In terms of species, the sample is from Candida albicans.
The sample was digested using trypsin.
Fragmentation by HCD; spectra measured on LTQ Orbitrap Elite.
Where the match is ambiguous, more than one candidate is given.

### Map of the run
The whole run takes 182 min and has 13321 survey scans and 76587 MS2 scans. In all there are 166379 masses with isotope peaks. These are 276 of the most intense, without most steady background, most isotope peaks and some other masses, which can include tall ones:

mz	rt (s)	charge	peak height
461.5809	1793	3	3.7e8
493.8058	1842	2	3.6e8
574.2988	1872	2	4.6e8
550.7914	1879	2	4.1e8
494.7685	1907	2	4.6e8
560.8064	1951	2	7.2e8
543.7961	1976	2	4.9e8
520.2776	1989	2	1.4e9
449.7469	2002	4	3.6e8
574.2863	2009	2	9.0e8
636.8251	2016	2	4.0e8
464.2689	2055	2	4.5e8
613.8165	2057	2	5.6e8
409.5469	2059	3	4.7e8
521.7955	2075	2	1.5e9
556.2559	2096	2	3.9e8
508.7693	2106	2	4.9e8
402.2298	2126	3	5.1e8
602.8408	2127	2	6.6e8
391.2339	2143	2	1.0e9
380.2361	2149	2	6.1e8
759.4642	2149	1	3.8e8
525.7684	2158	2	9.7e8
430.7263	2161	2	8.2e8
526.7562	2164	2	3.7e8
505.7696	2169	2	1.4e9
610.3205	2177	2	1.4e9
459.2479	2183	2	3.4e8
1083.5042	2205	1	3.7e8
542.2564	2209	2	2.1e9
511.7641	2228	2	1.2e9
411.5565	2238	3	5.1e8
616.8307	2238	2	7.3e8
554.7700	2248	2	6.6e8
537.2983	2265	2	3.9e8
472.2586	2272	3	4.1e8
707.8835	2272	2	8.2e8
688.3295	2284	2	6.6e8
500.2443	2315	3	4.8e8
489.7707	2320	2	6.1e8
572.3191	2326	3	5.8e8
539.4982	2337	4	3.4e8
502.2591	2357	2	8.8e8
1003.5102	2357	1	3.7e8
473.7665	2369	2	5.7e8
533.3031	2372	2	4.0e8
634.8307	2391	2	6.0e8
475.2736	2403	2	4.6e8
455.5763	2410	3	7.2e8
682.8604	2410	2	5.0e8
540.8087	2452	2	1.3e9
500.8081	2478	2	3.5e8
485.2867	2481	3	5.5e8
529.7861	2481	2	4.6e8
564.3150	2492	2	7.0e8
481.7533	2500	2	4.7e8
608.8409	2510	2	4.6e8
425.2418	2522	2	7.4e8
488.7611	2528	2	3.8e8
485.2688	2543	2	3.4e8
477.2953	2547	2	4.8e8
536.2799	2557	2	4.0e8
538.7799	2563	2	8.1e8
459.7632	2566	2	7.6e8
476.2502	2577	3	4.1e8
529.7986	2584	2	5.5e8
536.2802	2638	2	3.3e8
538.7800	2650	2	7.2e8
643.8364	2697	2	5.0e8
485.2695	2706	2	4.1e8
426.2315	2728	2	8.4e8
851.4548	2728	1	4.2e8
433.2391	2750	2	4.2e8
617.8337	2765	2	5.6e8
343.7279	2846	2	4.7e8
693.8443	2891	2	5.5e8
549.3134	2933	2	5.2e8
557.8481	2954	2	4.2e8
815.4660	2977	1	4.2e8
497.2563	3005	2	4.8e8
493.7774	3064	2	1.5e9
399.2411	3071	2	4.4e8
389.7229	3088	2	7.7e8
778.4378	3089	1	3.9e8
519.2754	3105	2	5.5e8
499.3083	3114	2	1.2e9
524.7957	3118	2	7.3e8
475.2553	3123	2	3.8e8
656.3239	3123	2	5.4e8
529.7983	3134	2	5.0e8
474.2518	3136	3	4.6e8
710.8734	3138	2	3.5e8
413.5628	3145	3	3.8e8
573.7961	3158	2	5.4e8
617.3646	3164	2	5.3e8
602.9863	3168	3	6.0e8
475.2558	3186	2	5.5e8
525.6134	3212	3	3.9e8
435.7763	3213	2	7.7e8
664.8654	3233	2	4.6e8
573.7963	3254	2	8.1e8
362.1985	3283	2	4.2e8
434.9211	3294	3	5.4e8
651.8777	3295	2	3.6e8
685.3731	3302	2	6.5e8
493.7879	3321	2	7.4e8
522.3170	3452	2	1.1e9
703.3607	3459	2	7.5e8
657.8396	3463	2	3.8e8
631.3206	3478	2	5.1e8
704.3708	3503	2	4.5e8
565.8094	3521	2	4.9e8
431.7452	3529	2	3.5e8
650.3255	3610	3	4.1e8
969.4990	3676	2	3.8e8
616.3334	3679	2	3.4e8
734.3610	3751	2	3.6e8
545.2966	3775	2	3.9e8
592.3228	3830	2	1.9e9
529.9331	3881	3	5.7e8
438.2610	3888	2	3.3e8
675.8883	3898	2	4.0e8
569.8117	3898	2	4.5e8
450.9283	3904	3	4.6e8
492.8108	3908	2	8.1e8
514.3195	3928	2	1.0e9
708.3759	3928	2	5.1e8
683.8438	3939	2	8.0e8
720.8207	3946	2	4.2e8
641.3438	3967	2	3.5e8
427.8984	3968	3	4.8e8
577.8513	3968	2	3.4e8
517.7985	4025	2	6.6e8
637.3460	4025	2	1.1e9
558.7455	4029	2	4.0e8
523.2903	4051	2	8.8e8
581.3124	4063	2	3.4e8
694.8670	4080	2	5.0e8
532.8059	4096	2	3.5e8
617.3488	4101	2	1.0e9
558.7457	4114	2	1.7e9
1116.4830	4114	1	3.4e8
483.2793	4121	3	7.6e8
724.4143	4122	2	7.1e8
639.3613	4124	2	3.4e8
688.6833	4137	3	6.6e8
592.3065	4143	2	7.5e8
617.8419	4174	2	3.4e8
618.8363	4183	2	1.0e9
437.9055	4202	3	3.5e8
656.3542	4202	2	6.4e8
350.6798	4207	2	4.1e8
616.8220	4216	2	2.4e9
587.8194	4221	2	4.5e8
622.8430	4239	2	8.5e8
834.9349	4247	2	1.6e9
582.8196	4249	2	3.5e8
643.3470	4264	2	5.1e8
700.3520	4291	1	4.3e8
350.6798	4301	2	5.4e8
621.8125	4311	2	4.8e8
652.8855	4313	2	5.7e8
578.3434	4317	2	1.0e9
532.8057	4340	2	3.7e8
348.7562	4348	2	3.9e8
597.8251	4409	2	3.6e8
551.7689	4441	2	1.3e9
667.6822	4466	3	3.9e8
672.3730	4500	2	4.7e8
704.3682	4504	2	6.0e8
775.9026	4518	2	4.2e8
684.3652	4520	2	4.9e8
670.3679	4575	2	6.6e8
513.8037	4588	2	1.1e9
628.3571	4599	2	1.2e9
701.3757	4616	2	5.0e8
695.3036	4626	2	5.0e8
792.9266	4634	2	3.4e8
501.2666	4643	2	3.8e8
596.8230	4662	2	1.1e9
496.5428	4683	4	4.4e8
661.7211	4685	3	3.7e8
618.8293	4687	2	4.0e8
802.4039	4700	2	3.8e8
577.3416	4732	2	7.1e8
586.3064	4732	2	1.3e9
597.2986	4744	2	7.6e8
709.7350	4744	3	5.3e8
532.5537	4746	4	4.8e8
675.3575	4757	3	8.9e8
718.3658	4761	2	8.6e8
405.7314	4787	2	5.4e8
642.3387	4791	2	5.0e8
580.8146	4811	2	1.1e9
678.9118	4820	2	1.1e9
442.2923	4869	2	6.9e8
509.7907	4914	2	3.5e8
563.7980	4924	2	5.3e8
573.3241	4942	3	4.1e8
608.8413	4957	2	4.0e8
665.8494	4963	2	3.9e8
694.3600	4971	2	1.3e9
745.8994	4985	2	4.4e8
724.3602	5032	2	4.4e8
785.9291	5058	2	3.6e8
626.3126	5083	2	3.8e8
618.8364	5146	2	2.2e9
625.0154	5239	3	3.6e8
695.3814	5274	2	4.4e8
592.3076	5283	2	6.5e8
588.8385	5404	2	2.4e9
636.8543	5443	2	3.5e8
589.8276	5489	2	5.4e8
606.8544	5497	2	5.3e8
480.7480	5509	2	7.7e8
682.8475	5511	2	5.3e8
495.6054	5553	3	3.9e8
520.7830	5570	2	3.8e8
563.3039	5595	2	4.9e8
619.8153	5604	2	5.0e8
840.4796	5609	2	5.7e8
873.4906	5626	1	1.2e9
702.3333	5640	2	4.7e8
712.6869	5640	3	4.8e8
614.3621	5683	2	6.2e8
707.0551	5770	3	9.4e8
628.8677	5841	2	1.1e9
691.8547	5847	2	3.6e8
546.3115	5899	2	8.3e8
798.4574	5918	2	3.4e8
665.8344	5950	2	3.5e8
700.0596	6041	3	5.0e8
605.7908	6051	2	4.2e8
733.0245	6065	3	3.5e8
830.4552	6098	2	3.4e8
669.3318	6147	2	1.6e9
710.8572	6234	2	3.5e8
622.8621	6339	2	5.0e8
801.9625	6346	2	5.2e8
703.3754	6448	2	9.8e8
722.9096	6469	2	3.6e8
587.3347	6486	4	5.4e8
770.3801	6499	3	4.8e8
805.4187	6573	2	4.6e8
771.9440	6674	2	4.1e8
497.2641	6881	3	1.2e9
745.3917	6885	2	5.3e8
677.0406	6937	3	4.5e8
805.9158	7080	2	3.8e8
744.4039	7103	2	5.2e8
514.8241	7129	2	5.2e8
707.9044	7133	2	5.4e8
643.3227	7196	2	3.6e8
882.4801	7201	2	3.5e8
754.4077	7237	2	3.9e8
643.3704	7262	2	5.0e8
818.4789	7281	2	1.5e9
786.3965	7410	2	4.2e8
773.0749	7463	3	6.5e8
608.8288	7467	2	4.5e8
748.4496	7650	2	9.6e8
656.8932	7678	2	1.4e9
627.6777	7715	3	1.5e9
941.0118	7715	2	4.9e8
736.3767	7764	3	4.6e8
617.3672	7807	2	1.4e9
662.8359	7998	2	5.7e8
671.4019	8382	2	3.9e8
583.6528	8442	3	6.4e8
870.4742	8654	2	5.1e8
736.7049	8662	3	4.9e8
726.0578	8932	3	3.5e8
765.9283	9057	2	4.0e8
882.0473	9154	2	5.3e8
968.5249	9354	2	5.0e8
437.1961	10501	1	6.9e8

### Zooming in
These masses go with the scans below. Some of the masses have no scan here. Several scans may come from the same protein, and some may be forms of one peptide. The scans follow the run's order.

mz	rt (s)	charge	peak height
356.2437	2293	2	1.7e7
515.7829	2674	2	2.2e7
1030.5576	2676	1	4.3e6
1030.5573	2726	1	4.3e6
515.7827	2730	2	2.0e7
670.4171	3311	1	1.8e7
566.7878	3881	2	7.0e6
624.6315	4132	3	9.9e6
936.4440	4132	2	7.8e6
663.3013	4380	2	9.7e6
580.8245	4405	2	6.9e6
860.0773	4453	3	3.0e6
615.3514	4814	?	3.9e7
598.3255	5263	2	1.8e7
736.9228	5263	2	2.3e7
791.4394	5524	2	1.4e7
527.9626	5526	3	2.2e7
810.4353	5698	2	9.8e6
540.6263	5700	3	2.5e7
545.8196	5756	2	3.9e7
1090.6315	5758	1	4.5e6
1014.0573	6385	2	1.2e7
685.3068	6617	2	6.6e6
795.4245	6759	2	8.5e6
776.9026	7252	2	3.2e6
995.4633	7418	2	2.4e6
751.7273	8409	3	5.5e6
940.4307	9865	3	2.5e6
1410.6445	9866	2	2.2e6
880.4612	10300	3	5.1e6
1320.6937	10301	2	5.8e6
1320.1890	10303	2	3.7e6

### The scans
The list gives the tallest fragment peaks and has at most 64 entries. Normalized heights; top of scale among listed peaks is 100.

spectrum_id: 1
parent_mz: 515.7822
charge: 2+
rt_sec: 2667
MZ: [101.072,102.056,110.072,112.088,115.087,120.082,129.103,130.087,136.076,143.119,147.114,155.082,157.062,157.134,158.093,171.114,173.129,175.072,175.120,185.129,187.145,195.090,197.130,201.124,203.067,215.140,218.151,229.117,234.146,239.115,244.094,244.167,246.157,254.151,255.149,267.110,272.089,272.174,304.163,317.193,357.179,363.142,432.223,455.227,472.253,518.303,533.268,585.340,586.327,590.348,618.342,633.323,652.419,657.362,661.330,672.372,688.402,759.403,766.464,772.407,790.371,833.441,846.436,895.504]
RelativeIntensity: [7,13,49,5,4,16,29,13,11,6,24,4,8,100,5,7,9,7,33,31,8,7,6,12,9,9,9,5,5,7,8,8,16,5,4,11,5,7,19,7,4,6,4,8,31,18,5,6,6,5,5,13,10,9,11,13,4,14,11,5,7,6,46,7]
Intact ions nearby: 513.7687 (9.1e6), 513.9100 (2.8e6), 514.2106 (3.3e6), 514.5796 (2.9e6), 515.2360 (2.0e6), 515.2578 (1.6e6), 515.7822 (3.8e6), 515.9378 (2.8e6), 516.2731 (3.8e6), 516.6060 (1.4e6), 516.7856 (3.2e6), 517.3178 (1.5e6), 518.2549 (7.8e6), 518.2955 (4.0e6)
Likeliest peptide: ALSSSLPEAR (0.99)
What each peak is:
157.134	a2
846.436	y8
175.120	y1
185.129	b2
472.253	y4
246.157	y2
759.403	y7
672.372	y6
102.056	imm. E
455.227	y4-NH3
244.167	a3
585.340	y5
158.093	y1-NH3
112.088	imm. R-NH3
254.151	b3-H2O

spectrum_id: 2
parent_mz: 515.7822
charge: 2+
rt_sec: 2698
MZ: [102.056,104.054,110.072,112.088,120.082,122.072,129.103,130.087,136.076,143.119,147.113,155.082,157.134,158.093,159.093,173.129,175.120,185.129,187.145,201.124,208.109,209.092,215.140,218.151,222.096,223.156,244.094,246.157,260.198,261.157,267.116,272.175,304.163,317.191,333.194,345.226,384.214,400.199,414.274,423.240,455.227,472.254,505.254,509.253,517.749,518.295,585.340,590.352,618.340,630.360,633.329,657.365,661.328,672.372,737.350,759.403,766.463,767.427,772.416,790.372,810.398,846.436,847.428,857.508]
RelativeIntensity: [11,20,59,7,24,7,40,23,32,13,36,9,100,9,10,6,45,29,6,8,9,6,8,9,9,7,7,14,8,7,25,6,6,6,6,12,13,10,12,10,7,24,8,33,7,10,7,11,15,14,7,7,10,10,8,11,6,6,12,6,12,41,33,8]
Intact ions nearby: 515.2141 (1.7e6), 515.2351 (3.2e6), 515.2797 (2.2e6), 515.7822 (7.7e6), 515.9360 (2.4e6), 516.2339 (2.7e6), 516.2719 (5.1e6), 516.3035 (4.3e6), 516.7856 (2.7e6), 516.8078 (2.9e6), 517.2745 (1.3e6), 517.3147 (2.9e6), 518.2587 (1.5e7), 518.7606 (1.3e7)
Same precursor as scan 1. Shared peaks include scan 1's b2, y1, y2, y4, y5, y6, y7 and y8.
Likeliest peptide: ALSSSLPEAR (0.99)
What each peak is:
157.134	a2
175.120	y1
846.436	y8
185.129	b2
472.254	y4
246.157	y2
102.056	imm. E
759.403	y7
672.372	y6
158.093	y1-NH3
112.088	imm. R-NH3
455.227	y4-NH3
585.340	y5

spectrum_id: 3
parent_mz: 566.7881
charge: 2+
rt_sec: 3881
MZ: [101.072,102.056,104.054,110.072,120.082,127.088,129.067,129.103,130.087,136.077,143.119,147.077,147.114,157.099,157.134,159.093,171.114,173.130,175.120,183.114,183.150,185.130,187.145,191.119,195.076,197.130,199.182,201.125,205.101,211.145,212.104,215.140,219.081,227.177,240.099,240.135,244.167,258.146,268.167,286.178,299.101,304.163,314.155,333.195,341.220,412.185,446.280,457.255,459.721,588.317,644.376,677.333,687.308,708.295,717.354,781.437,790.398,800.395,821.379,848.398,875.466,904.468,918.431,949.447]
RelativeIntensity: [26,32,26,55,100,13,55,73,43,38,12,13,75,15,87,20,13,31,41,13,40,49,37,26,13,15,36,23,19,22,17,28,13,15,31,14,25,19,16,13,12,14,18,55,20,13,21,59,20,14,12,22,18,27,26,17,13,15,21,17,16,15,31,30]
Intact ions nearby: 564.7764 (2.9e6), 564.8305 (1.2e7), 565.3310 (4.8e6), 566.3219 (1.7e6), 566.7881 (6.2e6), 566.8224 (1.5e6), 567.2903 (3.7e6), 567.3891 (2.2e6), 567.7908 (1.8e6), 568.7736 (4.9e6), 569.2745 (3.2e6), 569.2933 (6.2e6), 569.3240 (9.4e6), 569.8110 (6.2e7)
Likeliest peptide: EQNDSIIWK (0.98)
What each peak is:
147.114	y1
129.103	y1-H2O
333.195	y2
130.087	y1-NH3
102.056	a1
240.099	b2-H2O
101.072	imm. Q
446.280	y3
159.093	imm. W
687.308	b6
875.466	y7
800.395	b7

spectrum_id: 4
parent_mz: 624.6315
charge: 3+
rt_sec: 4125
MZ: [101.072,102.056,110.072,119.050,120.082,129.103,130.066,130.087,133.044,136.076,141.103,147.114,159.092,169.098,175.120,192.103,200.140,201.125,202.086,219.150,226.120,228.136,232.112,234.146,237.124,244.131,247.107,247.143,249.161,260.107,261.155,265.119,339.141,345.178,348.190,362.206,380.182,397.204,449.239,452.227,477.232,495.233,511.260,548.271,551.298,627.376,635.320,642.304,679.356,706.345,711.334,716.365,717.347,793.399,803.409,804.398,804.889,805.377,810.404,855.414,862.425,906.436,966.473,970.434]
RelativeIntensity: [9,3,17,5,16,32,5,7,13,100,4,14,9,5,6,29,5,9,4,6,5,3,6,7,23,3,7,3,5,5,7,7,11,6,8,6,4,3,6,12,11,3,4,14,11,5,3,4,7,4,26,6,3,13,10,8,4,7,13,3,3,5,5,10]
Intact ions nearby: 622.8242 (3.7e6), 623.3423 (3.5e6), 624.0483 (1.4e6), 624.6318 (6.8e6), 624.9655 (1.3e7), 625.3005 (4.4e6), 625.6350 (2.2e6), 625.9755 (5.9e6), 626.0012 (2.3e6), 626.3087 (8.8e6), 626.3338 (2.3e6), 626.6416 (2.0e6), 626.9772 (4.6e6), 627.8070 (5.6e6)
Likeliest peptide: YTAGQTHFYPAWTSNK (0.99)
What each peak is:
136.076	imm. Y
129.103	y1-H2O
237.124	a2
110.072	imm. H
120.082	imm. F
147.114	y1
548.271	y9-H2O++
803.409	y7
101.072	imm. Q
159.092	imm. W
348.190	y3
265.119	b2
247.107	b2-H2O
130.087	y1-NH3
261.155	y2
449.239	y4
169.098	PA internal
966.473	y8
141.103	PA-CO internal
380.182	b7++
635.320	y5
244.131	y2-NH3

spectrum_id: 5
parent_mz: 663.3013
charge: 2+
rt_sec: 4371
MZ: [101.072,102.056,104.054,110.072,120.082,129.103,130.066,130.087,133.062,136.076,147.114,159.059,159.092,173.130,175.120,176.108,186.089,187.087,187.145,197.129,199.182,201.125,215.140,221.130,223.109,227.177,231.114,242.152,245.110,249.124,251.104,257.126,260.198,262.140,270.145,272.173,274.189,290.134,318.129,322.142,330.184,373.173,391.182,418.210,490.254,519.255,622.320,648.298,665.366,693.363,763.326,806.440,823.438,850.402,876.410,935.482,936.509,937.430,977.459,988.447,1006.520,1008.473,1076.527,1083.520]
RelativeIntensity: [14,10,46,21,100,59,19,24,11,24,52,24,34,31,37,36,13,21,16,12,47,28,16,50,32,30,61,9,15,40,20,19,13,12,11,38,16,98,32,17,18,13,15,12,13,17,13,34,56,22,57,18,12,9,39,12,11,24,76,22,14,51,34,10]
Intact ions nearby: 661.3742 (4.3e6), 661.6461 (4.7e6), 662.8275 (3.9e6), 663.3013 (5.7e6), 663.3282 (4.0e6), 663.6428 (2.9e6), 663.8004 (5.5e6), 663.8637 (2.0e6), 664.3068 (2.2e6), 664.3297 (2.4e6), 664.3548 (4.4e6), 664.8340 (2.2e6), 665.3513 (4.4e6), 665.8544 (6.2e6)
Likeliest peptide: MWASSC(+57.02)LVEDK (0.99)
What each peak is:
290.134	a2
129.103	y1-H2O
147.114	y1
1008.473	y9
104.054	imm. M
159.092	imm. W
318.129	b2
130.087	y1-NH3
937.430	y8
391.182	y3
490.254	y4
373.173	y3-H2O
262.140	y2
102.056	imm. E
850.402	y7
Probably mixed in: FTVTLDETNER [z=2] - y1 175.120, b2 249.124, y4 519.255, y5 648.298, y6 763.326, y7 876.410, y8 977.459, y9 1076.527

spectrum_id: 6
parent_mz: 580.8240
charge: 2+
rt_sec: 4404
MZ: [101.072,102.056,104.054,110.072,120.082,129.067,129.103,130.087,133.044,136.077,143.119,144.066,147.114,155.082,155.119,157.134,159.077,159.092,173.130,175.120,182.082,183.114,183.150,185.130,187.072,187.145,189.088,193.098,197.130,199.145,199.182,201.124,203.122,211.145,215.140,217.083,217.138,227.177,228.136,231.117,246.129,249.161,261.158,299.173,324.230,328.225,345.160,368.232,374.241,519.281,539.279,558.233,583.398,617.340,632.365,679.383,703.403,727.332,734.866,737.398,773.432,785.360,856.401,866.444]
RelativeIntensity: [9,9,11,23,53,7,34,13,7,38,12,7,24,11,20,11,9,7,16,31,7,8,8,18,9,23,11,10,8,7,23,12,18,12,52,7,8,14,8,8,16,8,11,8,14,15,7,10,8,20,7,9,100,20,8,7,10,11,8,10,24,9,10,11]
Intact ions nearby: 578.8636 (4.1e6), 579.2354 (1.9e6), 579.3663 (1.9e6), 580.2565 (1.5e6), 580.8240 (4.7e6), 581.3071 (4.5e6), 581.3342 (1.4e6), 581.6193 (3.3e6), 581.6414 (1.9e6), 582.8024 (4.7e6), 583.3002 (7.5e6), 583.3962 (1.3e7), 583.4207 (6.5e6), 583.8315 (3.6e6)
Likeliest peptide: VMNLALPTSSK (0.90)
What each peak is:
129.103	y1-H2O
147.114	y1
519.281	y5
203.122	a2
130.087	y1-NH3
104.054	imm. M
703.403	y7
632.365	y6
231.117	b2
345.160	b3

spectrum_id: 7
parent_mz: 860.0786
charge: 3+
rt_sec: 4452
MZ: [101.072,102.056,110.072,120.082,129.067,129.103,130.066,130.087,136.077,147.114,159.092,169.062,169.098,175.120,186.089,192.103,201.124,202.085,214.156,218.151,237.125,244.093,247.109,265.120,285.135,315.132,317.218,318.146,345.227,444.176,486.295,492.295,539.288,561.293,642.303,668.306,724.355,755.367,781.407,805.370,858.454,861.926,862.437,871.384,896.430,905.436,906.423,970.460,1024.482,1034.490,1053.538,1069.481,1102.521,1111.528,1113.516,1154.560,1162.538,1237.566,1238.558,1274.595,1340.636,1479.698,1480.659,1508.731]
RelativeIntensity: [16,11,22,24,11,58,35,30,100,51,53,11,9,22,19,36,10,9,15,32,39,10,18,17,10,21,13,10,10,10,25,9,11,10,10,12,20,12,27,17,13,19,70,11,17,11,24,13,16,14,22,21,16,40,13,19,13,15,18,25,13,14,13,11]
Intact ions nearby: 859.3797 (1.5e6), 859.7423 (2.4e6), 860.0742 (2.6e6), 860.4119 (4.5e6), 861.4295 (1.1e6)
Likeliest peptide: YTAGQTHFYPAWTSNKYEDVAK at M+1 (0.99)
What each peak is:
136.077	imm. Y
129.103	y1-H2O
159.092	imm. W
147.114	y1
237.125	a2
218.151	y2
130.087	y1-NH3
906.423	b8
120.082	imm. F
1053.538	y9
110.072	imm. H
1069.481	b9
724.355	y6
186.089	GQ internal
1154.560	y10
247.109	b2-H2O
265.120	b2
101.072	imm. Q
1237.566	b11
1340.636	y11
317.218	y3
1508.731	y13
129.067	AG internal
102.056	imm. E
285.135	HF internal
561.293	y5
318.146	b3-H2O
201.124	y2-NH3
202.085	SN internal
169.098	PA internal

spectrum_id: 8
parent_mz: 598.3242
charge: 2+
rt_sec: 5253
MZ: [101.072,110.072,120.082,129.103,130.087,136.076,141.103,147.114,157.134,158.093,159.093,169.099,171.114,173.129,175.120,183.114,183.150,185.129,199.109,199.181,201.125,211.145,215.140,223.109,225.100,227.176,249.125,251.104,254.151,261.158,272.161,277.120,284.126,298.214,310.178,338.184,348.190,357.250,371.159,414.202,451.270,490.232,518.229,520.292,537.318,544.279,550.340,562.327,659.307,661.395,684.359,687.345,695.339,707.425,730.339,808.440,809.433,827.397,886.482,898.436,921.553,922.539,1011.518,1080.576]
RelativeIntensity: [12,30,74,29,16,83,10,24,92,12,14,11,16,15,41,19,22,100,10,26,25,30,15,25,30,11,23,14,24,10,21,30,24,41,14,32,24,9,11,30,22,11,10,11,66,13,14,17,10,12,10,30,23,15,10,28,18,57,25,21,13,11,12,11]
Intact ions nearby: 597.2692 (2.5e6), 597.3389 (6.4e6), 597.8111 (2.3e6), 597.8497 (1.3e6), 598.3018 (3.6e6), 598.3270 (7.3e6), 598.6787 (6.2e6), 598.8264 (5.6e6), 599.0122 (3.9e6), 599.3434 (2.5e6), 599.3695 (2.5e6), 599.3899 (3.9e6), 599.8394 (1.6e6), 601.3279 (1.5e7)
Likeliest peptide: ALLAPADSFYK (0.99)
What each peak is:
185.129	b2
157.134	a2
136.076	imm. Y
120.082	imm. F
827.397	y7
298.214	b3
414.202	y7++
129.103	y1-H2O
284.126	PAD internal
147.114	y1
898.436	y8
130.087	y1-NH3
310.178	y2
544.279	y4
1011.518	y9
371.159	PADS internal
730.339	y6
518.229	PADSF internal
659.307	y5
Probably mixed in: SHLLVQSPTGLVTISGGK [z=3] - b2 225.100, y3 261.158, b3 338.184, y4 348.190, b4 451.270, b5 550.340, y6 562.327, y7 661.395

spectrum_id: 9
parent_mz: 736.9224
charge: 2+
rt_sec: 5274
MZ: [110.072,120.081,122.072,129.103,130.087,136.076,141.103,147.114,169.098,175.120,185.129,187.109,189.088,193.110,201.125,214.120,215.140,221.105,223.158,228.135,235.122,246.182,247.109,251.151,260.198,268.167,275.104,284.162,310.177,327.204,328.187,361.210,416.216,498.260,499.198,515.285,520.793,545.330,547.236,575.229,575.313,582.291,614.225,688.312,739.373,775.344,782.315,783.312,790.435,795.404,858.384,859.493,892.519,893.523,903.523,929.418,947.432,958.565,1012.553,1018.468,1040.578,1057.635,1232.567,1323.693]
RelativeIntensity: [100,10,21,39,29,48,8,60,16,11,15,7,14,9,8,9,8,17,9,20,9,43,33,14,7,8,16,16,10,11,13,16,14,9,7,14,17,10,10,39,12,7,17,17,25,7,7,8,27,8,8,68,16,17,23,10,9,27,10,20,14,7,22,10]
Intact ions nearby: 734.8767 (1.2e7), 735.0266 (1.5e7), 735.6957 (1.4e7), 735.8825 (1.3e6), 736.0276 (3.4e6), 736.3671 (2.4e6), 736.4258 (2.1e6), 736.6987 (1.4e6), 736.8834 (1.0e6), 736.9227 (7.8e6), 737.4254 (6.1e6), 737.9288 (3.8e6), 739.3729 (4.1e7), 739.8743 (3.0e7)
Likeliest peptide: STLNVVPTNSSLLK (0.90)
What each peak is:
859.493	y8
147.114	y1
129.103	y1-H2O
130.087	y1-NH3
958.565	y9
284.162	b3-H2O
515.285	b5
416.216	b4
189.088	b2
327.204	LNV internal
498.260	b5-NH3
260.198	y2
1057.635	y10

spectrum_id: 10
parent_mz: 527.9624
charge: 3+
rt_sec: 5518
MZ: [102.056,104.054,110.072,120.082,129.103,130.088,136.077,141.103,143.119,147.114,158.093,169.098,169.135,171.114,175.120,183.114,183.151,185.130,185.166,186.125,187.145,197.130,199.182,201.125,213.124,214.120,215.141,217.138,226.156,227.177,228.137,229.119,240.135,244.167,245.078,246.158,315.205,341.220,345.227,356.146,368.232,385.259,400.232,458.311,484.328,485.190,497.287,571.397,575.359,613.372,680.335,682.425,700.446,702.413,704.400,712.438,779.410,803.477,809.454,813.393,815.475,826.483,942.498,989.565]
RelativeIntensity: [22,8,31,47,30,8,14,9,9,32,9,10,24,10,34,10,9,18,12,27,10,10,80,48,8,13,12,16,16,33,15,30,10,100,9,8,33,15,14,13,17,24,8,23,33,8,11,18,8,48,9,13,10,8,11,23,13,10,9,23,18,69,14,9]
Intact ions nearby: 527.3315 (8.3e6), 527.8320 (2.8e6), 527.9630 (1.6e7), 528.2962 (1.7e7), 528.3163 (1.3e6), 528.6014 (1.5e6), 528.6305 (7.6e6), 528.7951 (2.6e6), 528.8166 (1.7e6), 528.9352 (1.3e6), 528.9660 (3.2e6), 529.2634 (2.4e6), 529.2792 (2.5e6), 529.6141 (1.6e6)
Likeliest peptide: VELNHSVVEFIAPK (0.99)
What each peak is:
244.167	y2
201.125	a2
120.082	imm. F
315.205	y3
147.114	y1
110.072	imm. H
129.103	y1-H2O
229.119	b2
102.056	imm. E
226.156	y2-H2O
779.410	b7
704.400	y6
803.477	y7
989.565	y9
680.335	b6
130.088	y1-NH3
575.359	y5
Probably mixed in: LLNVEVPLR [z=2] - y1 175.120, b2 227.177, b3 341.220, y3 385.259, y4 484.328, y5 613.372, y6 712.438, y7 826.483

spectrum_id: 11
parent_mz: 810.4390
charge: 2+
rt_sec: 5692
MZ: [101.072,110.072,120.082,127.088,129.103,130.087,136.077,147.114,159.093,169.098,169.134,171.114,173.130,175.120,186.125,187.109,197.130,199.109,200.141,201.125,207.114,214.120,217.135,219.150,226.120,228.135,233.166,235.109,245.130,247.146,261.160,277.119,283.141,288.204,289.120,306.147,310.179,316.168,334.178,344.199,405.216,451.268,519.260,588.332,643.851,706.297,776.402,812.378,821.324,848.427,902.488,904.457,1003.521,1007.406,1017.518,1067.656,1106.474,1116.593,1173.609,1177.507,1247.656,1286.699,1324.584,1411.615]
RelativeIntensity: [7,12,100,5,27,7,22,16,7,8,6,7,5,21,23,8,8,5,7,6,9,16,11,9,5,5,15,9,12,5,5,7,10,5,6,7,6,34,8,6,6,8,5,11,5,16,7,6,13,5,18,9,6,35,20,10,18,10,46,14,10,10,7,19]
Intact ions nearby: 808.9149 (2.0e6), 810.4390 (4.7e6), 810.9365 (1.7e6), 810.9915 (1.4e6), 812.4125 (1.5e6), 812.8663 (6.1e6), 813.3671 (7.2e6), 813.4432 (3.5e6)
Likeliest peptide: VSFIGVDSNLHYIR (0.99)
What each peak is:
120.082	imm. F
1173.609	y10
316.168	b3-H2O
136.077	imm. Y
175.120	y1
1017.518	y8
902.488	y7
233.166	FI-CO internal
110.072	imm. H
588.332	y4
1286.699	y11
1116.593	y9
207.114	SF-CO internal
235.109	SF internal
451.268	y3
187.109	b2
334.178	b3
169.098	b2-H2O
171.114	IG internal
200.141	NL-CO internal
405.216	SFIG internal
288.204	y2
261.160	FI internal
228.135	NL internal
643.851	y11++

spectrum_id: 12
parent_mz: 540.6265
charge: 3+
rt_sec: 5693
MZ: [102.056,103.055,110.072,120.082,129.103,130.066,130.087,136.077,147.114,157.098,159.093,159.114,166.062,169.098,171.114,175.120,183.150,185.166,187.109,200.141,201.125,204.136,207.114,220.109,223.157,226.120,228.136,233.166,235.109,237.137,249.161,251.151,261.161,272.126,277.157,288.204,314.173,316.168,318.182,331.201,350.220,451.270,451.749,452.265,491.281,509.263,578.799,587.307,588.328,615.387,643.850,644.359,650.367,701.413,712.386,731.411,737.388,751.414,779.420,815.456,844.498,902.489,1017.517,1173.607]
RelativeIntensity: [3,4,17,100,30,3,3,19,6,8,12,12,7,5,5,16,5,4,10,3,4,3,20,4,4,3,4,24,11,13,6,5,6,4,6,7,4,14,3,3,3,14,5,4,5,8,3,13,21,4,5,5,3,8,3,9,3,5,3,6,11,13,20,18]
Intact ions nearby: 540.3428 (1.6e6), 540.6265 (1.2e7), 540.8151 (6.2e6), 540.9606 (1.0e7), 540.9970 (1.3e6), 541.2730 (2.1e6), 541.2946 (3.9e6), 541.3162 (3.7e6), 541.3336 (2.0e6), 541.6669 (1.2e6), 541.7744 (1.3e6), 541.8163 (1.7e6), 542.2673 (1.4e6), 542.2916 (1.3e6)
Same neutral mass as scan 11, at another charge and at about the same time. Recurring here: scan 11's y1, y2, y3, y4, y7, y8, y10 and y11++.
Likeliest peptide: VSFIGVDSNLHYIR (0.99)
What each peak is:
120.082	imm. F
129.103	GV-CO internal
233.166	FI-CO internal
588.328	y4
1017.517	y8
207.114	SF-CO internal
136.077	imm. Y
1173.607	y10
110.072	imm. H
175.120	y1
451.270	y3
316.168	b3-H2O
902.489	y7
587.307	y10++
159.114	a2
235.109	SF internal
187.109	b2
701.413	y5
157.098	GV internal
509.263	y8++
288.204	y2
277.157	YI internal
815.456	y6
249.161	YI-CO internal
261.161	FI internal
251.151	LH internal
451.749	y7++
171.114	IG internal
169.098	b2-H2O
643.850	y11++
272.126	GVD internal
228.136	NL internal
223.157	LH-CO internal
578.799	y10-NH3++
318.182	FIG internal
200.141	NL-CO internal

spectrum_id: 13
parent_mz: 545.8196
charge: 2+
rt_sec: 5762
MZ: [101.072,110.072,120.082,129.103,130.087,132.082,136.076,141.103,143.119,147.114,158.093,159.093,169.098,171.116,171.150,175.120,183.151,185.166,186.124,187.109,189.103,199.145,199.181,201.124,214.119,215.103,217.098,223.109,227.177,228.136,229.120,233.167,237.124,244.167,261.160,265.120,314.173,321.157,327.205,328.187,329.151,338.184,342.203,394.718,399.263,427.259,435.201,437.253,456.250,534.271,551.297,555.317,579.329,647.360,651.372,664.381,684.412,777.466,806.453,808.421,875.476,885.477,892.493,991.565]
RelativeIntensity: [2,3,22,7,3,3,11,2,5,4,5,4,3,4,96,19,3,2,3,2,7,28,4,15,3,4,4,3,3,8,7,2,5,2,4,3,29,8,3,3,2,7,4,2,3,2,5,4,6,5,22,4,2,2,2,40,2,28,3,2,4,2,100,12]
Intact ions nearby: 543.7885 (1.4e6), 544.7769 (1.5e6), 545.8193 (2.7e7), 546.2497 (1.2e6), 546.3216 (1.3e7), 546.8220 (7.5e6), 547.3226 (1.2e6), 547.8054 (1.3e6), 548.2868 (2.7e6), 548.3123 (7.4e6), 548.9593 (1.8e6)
Likeliest peptide: VVDILNVYR (0.99)
What each peak is:
892.493	y7
171.150	a2
664.381	y5
314.173	b3
199.145	b2
777.466	y6
551.297	y4
175.120	y1
201.124	DI-CO internal
991.565	y8
136.076	imm. Y
228.136	LN internal
321.157	y2-NH3
229.120	DI internal
338.184	y2
456.250	DILN internal
158.093	y1-NH3
534.271	y4-NH3
437.253	y3
342.203	DIL internal
215.103	VD internal
199.181	IL-CO internal
399.263	a4
186.124	NV-CO internal
214.119	NV internal
328.187	VDI internal
227.177	IL internal
327.205	LNV internal
647.360	y5-NH3
427.259	b4
187.109	VD-CO internal

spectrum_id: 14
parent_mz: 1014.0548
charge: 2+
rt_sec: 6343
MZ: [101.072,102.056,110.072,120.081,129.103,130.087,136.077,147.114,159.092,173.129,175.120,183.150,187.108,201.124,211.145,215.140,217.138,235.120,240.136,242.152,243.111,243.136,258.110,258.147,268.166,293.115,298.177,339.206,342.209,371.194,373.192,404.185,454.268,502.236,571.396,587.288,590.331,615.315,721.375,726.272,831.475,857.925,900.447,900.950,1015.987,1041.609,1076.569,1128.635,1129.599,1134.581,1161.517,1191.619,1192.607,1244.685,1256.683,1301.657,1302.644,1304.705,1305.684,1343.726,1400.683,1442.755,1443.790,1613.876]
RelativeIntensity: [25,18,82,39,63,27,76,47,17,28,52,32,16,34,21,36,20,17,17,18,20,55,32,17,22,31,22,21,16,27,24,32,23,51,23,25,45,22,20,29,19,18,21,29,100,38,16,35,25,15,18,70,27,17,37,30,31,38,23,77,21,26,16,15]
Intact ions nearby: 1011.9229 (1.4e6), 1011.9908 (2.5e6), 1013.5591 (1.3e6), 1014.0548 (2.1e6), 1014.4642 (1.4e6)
Likeliest peptide: ELVAGNVSGASPLQISTNLR at M+1 (0.99)
What each peak is:
1343.726	y13
243.136	b2
175.120	y1
590.331	y5
1041.609	y9
1256.683	y12
215.140	a2
1128.635	y10
101.072	imm. Q
1305.684	b14-H2O
298.177	SPL internal
339.206	PLQ internal
243.111	AGN internal
831.475	y7
102.056	a1
342.209	b3
1613.876	y16

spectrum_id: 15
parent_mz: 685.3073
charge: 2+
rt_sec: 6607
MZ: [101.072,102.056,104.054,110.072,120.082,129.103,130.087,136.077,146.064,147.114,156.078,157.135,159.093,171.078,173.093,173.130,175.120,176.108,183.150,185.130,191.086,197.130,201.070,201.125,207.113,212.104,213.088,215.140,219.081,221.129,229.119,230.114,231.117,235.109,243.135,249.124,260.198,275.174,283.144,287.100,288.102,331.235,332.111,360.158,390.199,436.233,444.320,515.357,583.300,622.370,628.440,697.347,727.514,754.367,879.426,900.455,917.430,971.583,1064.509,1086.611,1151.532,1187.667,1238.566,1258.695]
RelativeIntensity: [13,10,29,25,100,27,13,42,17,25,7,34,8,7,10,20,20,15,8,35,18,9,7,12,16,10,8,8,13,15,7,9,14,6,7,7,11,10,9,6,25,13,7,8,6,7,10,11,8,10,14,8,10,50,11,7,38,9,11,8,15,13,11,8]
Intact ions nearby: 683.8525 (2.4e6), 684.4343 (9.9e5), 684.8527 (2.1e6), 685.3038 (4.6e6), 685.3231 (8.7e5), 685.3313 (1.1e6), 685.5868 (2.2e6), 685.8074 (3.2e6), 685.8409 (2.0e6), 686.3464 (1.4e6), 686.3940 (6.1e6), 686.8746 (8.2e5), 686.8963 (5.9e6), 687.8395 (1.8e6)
Likeliest peptide: MSSFYGNFFNR (0.99)
What each peak is:
120.082	imm. F
754.367	y6
136.077	imm. Y
917.430	y7
104.054	imm. M
288.102	b3-H2O
175.120	y1
191.086	a2
207.113	SF-CO internal
1151.532	y9
219.081	b2
1064.509	y8
1238.566	y10
583.300	y4
697.347	y5
201.070	b2-H2O
436.233	y3
235.109	SF internal

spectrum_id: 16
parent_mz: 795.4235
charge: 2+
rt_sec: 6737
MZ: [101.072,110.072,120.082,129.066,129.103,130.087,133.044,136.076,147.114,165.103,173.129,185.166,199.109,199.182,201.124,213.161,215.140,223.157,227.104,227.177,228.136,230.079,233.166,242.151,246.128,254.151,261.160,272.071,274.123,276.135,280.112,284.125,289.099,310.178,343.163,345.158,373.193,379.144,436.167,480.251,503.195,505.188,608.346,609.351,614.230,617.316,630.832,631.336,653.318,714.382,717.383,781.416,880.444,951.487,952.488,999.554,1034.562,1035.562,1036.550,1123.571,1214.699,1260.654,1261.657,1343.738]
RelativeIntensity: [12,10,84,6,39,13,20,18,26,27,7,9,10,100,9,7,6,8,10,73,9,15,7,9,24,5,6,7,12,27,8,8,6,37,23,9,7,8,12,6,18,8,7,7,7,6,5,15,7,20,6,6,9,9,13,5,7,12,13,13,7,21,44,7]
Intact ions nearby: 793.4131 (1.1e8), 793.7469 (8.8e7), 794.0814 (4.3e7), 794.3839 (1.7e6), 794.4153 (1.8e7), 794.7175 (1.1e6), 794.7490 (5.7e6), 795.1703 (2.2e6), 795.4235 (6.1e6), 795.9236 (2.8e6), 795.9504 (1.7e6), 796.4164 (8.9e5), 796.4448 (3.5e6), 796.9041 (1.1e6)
Likeliest peptide: LVC(+57.02)FAATLPNIGEGK (0.90)
What each peak is:
120.082	imm. F
129.103	y1-H2O
147.114	y1
133.044	imm. C(cam)
714.382	y7
130.087	y1-NH3
185.166	a2
373.193	b3
213.161	b2
999.554	y10

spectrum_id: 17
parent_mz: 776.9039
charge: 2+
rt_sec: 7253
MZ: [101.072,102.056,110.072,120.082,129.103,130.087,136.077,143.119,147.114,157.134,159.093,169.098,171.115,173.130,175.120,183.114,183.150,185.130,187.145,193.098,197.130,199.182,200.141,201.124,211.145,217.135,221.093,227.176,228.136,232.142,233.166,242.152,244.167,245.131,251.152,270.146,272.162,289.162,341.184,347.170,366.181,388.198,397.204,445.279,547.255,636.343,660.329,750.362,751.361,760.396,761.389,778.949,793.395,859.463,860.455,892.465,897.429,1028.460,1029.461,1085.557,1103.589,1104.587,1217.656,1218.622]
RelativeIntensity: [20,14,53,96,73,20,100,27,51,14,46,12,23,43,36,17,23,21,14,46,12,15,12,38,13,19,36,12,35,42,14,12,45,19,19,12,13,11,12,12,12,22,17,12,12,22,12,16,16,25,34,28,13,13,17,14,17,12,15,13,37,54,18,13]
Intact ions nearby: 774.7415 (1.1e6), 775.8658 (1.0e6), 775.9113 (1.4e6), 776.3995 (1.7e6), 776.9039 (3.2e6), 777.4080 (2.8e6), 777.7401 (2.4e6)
Likeliest peptide: GYINPFVTLAEN(+0.98)GR at M+1 (0.90)
What each peak is:
136.077	imm. Y
120.082	imm. F
1104.587	y10
193.098	a2
232.142	y2
175.120	y1
221.093	b2
761.389	y7
860.455	y8
892.465	b8
102.056	imm. E
1218.622	y11
547.255	y5
660.329	y6
347.170	y3

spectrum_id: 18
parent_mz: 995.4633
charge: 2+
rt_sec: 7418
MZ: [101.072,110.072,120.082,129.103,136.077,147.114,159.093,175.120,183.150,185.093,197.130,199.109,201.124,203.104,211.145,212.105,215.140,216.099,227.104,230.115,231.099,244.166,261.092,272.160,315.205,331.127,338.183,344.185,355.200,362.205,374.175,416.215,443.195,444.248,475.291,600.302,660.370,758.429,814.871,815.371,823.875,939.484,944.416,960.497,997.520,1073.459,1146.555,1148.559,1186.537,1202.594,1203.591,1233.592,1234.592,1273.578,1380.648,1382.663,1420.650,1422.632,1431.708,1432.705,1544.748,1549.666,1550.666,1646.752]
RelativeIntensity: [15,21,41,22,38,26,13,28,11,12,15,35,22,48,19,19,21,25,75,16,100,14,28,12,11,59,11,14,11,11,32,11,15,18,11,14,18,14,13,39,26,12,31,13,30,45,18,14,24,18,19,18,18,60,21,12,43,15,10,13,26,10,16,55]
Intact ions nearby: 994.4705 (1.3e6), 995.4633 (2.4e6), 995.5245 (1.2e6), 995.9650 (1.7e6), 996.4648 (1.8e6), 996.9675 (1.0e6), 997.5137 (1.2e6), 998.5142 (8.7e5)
Likeliest peptide: TELPEFSLEESEFNYR (0.99)
What each peak is:
231.099	b2
227.104	PE internal
1273.578	y10
1646.752	y13
203.104	a2
1073.459	y8
1420.650	y11
120.082	imm. F
815.371	y6
136.077	imm. Y
199.109	PE-CO internal
374.175	PEF internal
944.416	y7
175.120	y1
823.875	y13++
1186.537	y9
201.124	SL internal
211.145	LP internal
344.185	b3
814.871	y13-H2O++
338.183	y2
183.150	LP-CO internal

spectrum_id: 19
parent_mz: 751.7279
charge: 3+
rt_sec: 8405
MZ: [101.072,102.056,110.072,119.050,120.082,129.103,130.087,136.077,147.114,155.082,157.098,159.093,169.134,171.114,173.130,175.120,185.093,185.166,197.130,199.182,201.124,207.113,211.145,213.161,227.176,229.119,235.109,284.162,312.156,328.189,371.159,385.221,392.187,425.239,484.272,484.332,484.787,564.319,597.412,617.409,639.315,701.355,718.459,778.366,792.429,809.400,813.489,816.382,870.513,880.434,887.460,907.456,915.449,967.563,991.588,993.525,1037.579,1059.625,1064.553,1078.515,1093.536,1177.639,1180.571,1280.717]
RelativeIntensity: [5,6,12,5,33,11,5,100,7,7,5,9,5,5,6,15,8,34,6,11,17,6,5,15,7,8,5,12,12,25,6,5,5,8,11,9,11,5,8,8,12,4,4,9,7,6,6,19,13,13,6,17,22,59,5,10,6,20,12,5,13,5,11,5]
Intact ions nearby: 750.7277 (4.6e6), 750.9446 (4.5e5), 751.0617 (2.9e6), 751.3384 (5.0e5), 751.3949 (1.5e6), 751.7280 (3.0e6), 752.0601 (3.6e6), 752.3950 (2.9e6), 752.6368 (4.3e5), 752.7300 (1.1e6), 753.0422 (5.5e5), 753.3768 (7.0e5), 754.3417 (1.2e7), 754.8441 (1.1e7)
Likeliest peptide: LVDIYASADQLAIANYFTHK (0.90)
What each peak is:
136.077	imm. Y
185.166	a2
120.082	imm. F
328.189	b3
213.161	b2
880.434	y7
1064.553	y9
110.072	imm. H
129.103	y1-H2O
993.525	y8
147.114	y1
809.400	y6
392.187	DIY internal
1177.639	y10
101.072	imm. Q
130.087	y1-NH3
385.221	y3

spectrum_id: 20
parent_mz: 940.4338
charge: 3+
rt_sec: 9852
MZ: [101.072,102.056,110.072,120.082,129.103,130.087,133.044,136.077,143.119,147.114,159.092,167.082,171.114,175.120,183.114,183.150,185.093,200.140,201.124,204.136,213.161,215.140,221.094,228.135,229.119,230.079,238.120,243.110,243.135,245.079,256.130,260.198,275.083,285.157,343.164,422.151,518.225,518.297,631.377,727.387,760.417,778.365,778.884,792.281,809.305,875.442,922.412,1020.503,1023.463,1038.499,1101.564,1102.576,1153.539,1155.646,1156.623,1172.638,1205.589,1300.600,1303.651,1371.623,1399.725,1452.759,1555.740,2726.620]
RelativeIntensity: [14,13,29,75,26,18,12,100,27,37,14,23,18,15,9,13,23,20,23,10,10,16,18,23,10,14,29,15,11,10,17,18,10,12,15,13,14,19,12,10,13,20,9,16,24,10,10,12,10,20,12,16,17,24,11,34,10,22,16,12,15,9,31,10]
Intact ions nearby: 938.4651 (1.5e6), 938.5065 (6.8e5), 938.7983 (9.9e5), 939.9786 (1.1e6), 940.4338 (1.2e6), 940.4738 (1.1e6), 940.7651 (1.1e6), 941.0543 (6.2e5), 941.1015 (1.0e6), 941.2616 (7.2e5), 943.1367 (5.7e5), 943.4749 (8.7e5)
Likeliest peptide: C(+57.02)NFC(+57.02)NLLNDIPSAFDYDEISGQVK (0.99)
What each peak is:
136.077	imm. Y
120.082	imm. F
147.114	y1
1555.740	y14
238.120	PSA-H2O internal
129.103	y1-H2O
809.305	b6
228.135	NL internal
185.093	PS internal
167.082	PS-H2O internal
201.124	IS internal
1300.600	y11
200.140	NL-CO internal
778.365	y14++
1038.499	y9
518.297	y5
130.087	y1-NH3
256.130	PSA internal
1153.539	y10
215.140	EI-CO internal
792.281	b6-NH3
101.072	imm. Q
518.225	PSAFD internal
230.079	ND internal
102.056	imm. E
760.417	y7
422.151	b3
1371.623	y12
285.157	GQV internal
631.377	y6
133.044	a1
1020.503	y9-H2O
243.135	EI internal
875.442	y8
245.079	DE internal
275.083	b2
229.119	DI internal
183.114	IS-H2O internal

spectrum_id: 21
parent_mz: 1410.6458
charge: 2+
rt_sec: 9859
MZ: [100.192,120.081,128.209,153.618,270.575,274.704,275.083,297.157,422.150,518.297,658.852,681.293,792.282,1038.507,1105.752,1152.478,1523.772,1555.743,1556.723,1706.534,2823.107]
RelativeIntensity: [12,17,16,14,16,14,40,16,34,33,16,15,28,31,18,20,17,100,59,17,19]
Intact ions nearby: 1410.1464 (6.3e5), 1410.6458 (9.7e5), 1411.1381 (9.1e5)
Likeliest peptide: C(+57.02)NFC(+57.02)NLLNDIPSAFDYDEISGQVK at M+1 (0.60)
What each peak is:
1555.743	y14
275.083	b2
422.150	b3
518.297	y5
1038.507	y9
792.282	b6-NH3
120.081	imm. F
681.293	PSAFDY internal

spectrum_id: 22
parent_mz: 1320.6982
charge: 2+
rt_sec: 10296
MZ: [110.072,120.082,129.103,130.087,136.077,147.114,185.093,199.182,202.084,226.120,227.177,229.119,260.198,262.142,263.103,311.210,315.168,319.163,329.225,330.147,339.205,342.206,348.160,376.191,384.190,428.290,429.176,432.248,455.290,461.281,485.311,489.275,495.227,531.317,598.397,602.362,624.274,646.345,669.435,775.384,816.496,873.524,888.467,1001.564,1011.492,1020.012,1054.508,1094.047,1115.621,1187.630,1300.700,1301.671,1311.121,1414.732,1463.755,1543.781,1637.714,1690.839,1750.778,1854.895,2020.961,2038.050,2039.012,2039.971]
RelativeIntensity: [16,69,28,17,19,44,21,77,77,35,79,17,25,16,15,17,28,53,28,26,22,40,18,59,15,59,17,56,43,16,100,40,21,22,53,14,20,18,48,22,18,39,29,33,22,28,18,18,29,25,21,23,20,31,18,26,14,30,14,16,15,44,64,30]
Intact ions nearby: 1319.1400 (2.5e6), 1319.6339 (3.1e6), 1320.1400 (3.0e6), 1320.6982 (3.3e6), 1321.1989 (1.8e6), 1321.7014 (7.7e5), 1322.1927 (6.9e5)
Likeliest peptide: LLLDFPSYFENNANQGFALGPALK at M+1 (0.85)
What each peak is:
485.311	y5
227.177	b2
199.182	a2
120.082	imm. F
376.191	LDF internal
428.290	y4
598.397	y6
669.435	y7
2038.050	y19
147.114	y1
455.290	b4
489.275	LLDF internal
342.206	LLD internal
873.524	y9
226.120	GPA internal
1001.564	y10
1414.732	y14
1690.839	y16
1115.621	y11
129.103	y1-H2O
330.147	PSY-H2O internal
1543.781	y15
260.198	y2
339.205	ALGP internal
1300.700	y13
185.093	PS internal
495.227	FPSY internal
624.274	PSYFE internal
136.077	imm. Y
348.160	PSY internal
816.496	y8
130.087	y1-NH3
229.119	LD internal
429.176	ENNA internal
2020.961	y19-NH3
263.103	DF internal
602.362	b5

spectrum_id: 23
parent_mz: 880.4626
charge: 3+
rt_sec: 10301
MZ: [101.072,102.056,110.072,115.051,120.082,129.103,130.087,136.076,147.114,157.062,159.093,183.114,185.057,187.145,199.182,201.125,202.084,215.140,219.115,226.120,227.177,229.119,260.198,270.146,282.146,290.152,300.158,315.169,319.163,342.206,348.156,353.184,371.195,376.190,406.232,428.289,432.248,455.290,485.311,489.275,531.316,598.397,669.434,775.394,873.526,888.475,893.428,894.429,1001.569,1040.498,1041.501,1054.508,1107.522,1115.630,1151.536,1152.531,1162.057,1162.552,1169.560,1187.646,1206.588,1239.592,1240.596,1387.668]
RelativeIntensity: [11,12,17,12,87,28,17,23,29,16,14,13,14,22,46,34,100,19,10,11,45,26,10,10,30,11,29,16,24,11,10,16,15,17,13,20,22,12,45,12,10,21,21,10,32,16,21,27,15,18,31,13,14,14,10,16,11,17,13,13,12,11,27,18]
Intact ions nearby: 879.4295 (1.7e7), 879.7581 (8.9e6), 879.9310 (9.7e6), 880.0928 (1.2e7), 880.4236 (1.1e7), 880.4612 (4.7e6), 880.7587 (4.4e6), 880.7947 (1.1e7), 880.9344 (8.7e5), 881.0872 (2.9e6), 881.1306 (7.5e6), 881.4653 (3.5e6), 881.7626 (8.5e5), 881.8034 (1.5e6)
Likeliest peptide: LLLDFPSYFENNANQGFALGPALK (0.90)
What each peak is:
120.082	imm. F
199.182	a2
485.311	y5
227.177	b2
873.526	y9
147.114	y1
129.103	y1-H2O
136.076	imm. Y
669.434	y7
598.397	y6
428.289	y4
376.190	LDF internal
130.087	y1-NH3
1115.630	y11
102.056	imm. E
489.275	LLDF internal
455.290	b4
101.072	imm. Q
342.206	LLD internal
226.120	GPA internal
348.156	PSY internal
260.198	y2
Probably mixed in: SNLSEFTGDSHFQWIIEDVLGDK [z=3] - b2 202.084, b3 315.169, y3 319.163, y4 432.248, y5 531.316, y8 888.475, y10 1187.646

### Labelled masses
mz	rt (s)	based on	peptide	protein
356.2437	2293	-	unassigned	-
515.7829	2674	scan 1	ALSSSLPEAR	SEC24
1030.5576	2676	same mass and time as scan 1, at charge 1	ALSSSLPEAR	SEC24
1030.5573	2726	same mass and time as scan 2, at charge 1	ALSSSLPEAR	SEC24
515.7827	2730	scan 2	ALSSSLPEAR	SEC24
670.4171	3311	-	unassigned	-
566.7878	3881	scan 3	EQNDSIIWK	SEC24
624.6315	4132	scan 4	YTAGQTHFYPAWTSNK	SEC24
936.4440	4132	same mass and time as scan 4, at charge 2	YTAGQTHFYPAWTSNK	SEC24
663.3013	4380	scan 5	MWASSC(+57.02)LVEDK	SEC24
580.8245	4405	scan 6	VMNLALPTSSK	SEC24
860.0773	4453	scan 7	YTAGQTHFYPAWTSNKYEDVAK at M+1	SEC24
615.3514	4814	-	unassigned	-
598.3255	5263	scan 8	ALLAPADSFYK	SEC24
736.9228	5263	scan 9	STLNVVPTNSSLLK	SEC24
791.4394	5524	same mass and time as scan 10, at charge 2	VELNHSVVEFIAPK	SEC24
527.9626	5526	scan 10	VELNHSVVEFIAPK	SEC24
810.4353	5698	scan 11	VSFIGVDSNLHYIR	SEC24
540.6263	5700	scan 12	VSFIGVDSNLHYIR	SEC24
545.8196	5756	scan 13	VVDILNVYR	SEC24
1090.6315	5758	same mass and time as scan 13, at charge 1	VVDILNVYR	SEC24
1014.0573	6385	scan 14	ELVAGNVSGASPLQISTNLR at M+1	SEC24
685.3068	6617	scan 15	MSSFYGNFFNR	SEC24
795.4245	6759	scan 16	LVC(+57.02)FAATLPNIGEGK	SEC24
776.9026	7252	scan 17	GYINPFVTLAEN(+0.98)GR at M+1	SEC24
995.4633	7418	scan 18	TELPEFSLEESEFNYR	SEC24
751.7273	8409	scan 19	LVDIYASADQLAIANYFTHK	SEC24
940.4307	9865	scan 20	C(+57.02)NFC(+57.02)NLLNDIPSAFDYDEISGQVK	SEC24
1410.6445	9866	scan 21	C(+57.02)NFC(+57.02)NLLNDIPSAFDYDEISGQVK at M+1 (uncertain)	SEC24, if the peptide is right
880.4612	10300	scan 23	LLLDFPSYFENNANQGFALGPALK	SEC24
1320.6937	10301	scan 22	LLLDFPSYFENNANQGFALGPALK at M+1	SEC24
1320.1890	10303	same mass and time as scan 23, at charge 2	LLLDFPSYFENNANQGFALGPALK	SEC24

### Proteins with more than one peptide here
- Scans 1, 2, 3, 4, 5, 6, 7, 8, 9, 10, 11, 12, 13, 14, 15, 16, 17, 18, 19, 20, 22 and 23: 19 peptides of Protein transport protein SEC24 (SEC24, Q5AQ76). These scans cover residues 184-197, 236-249, 253-276, 282-295, 346-359, 400-423, 436-450, 468-478, 512-533, 562-572, 622-652, 657-666, 673-681, 683-702, 838-853, 863-871 and 898-908 of its 928 residues. Scan 21 may belong here too.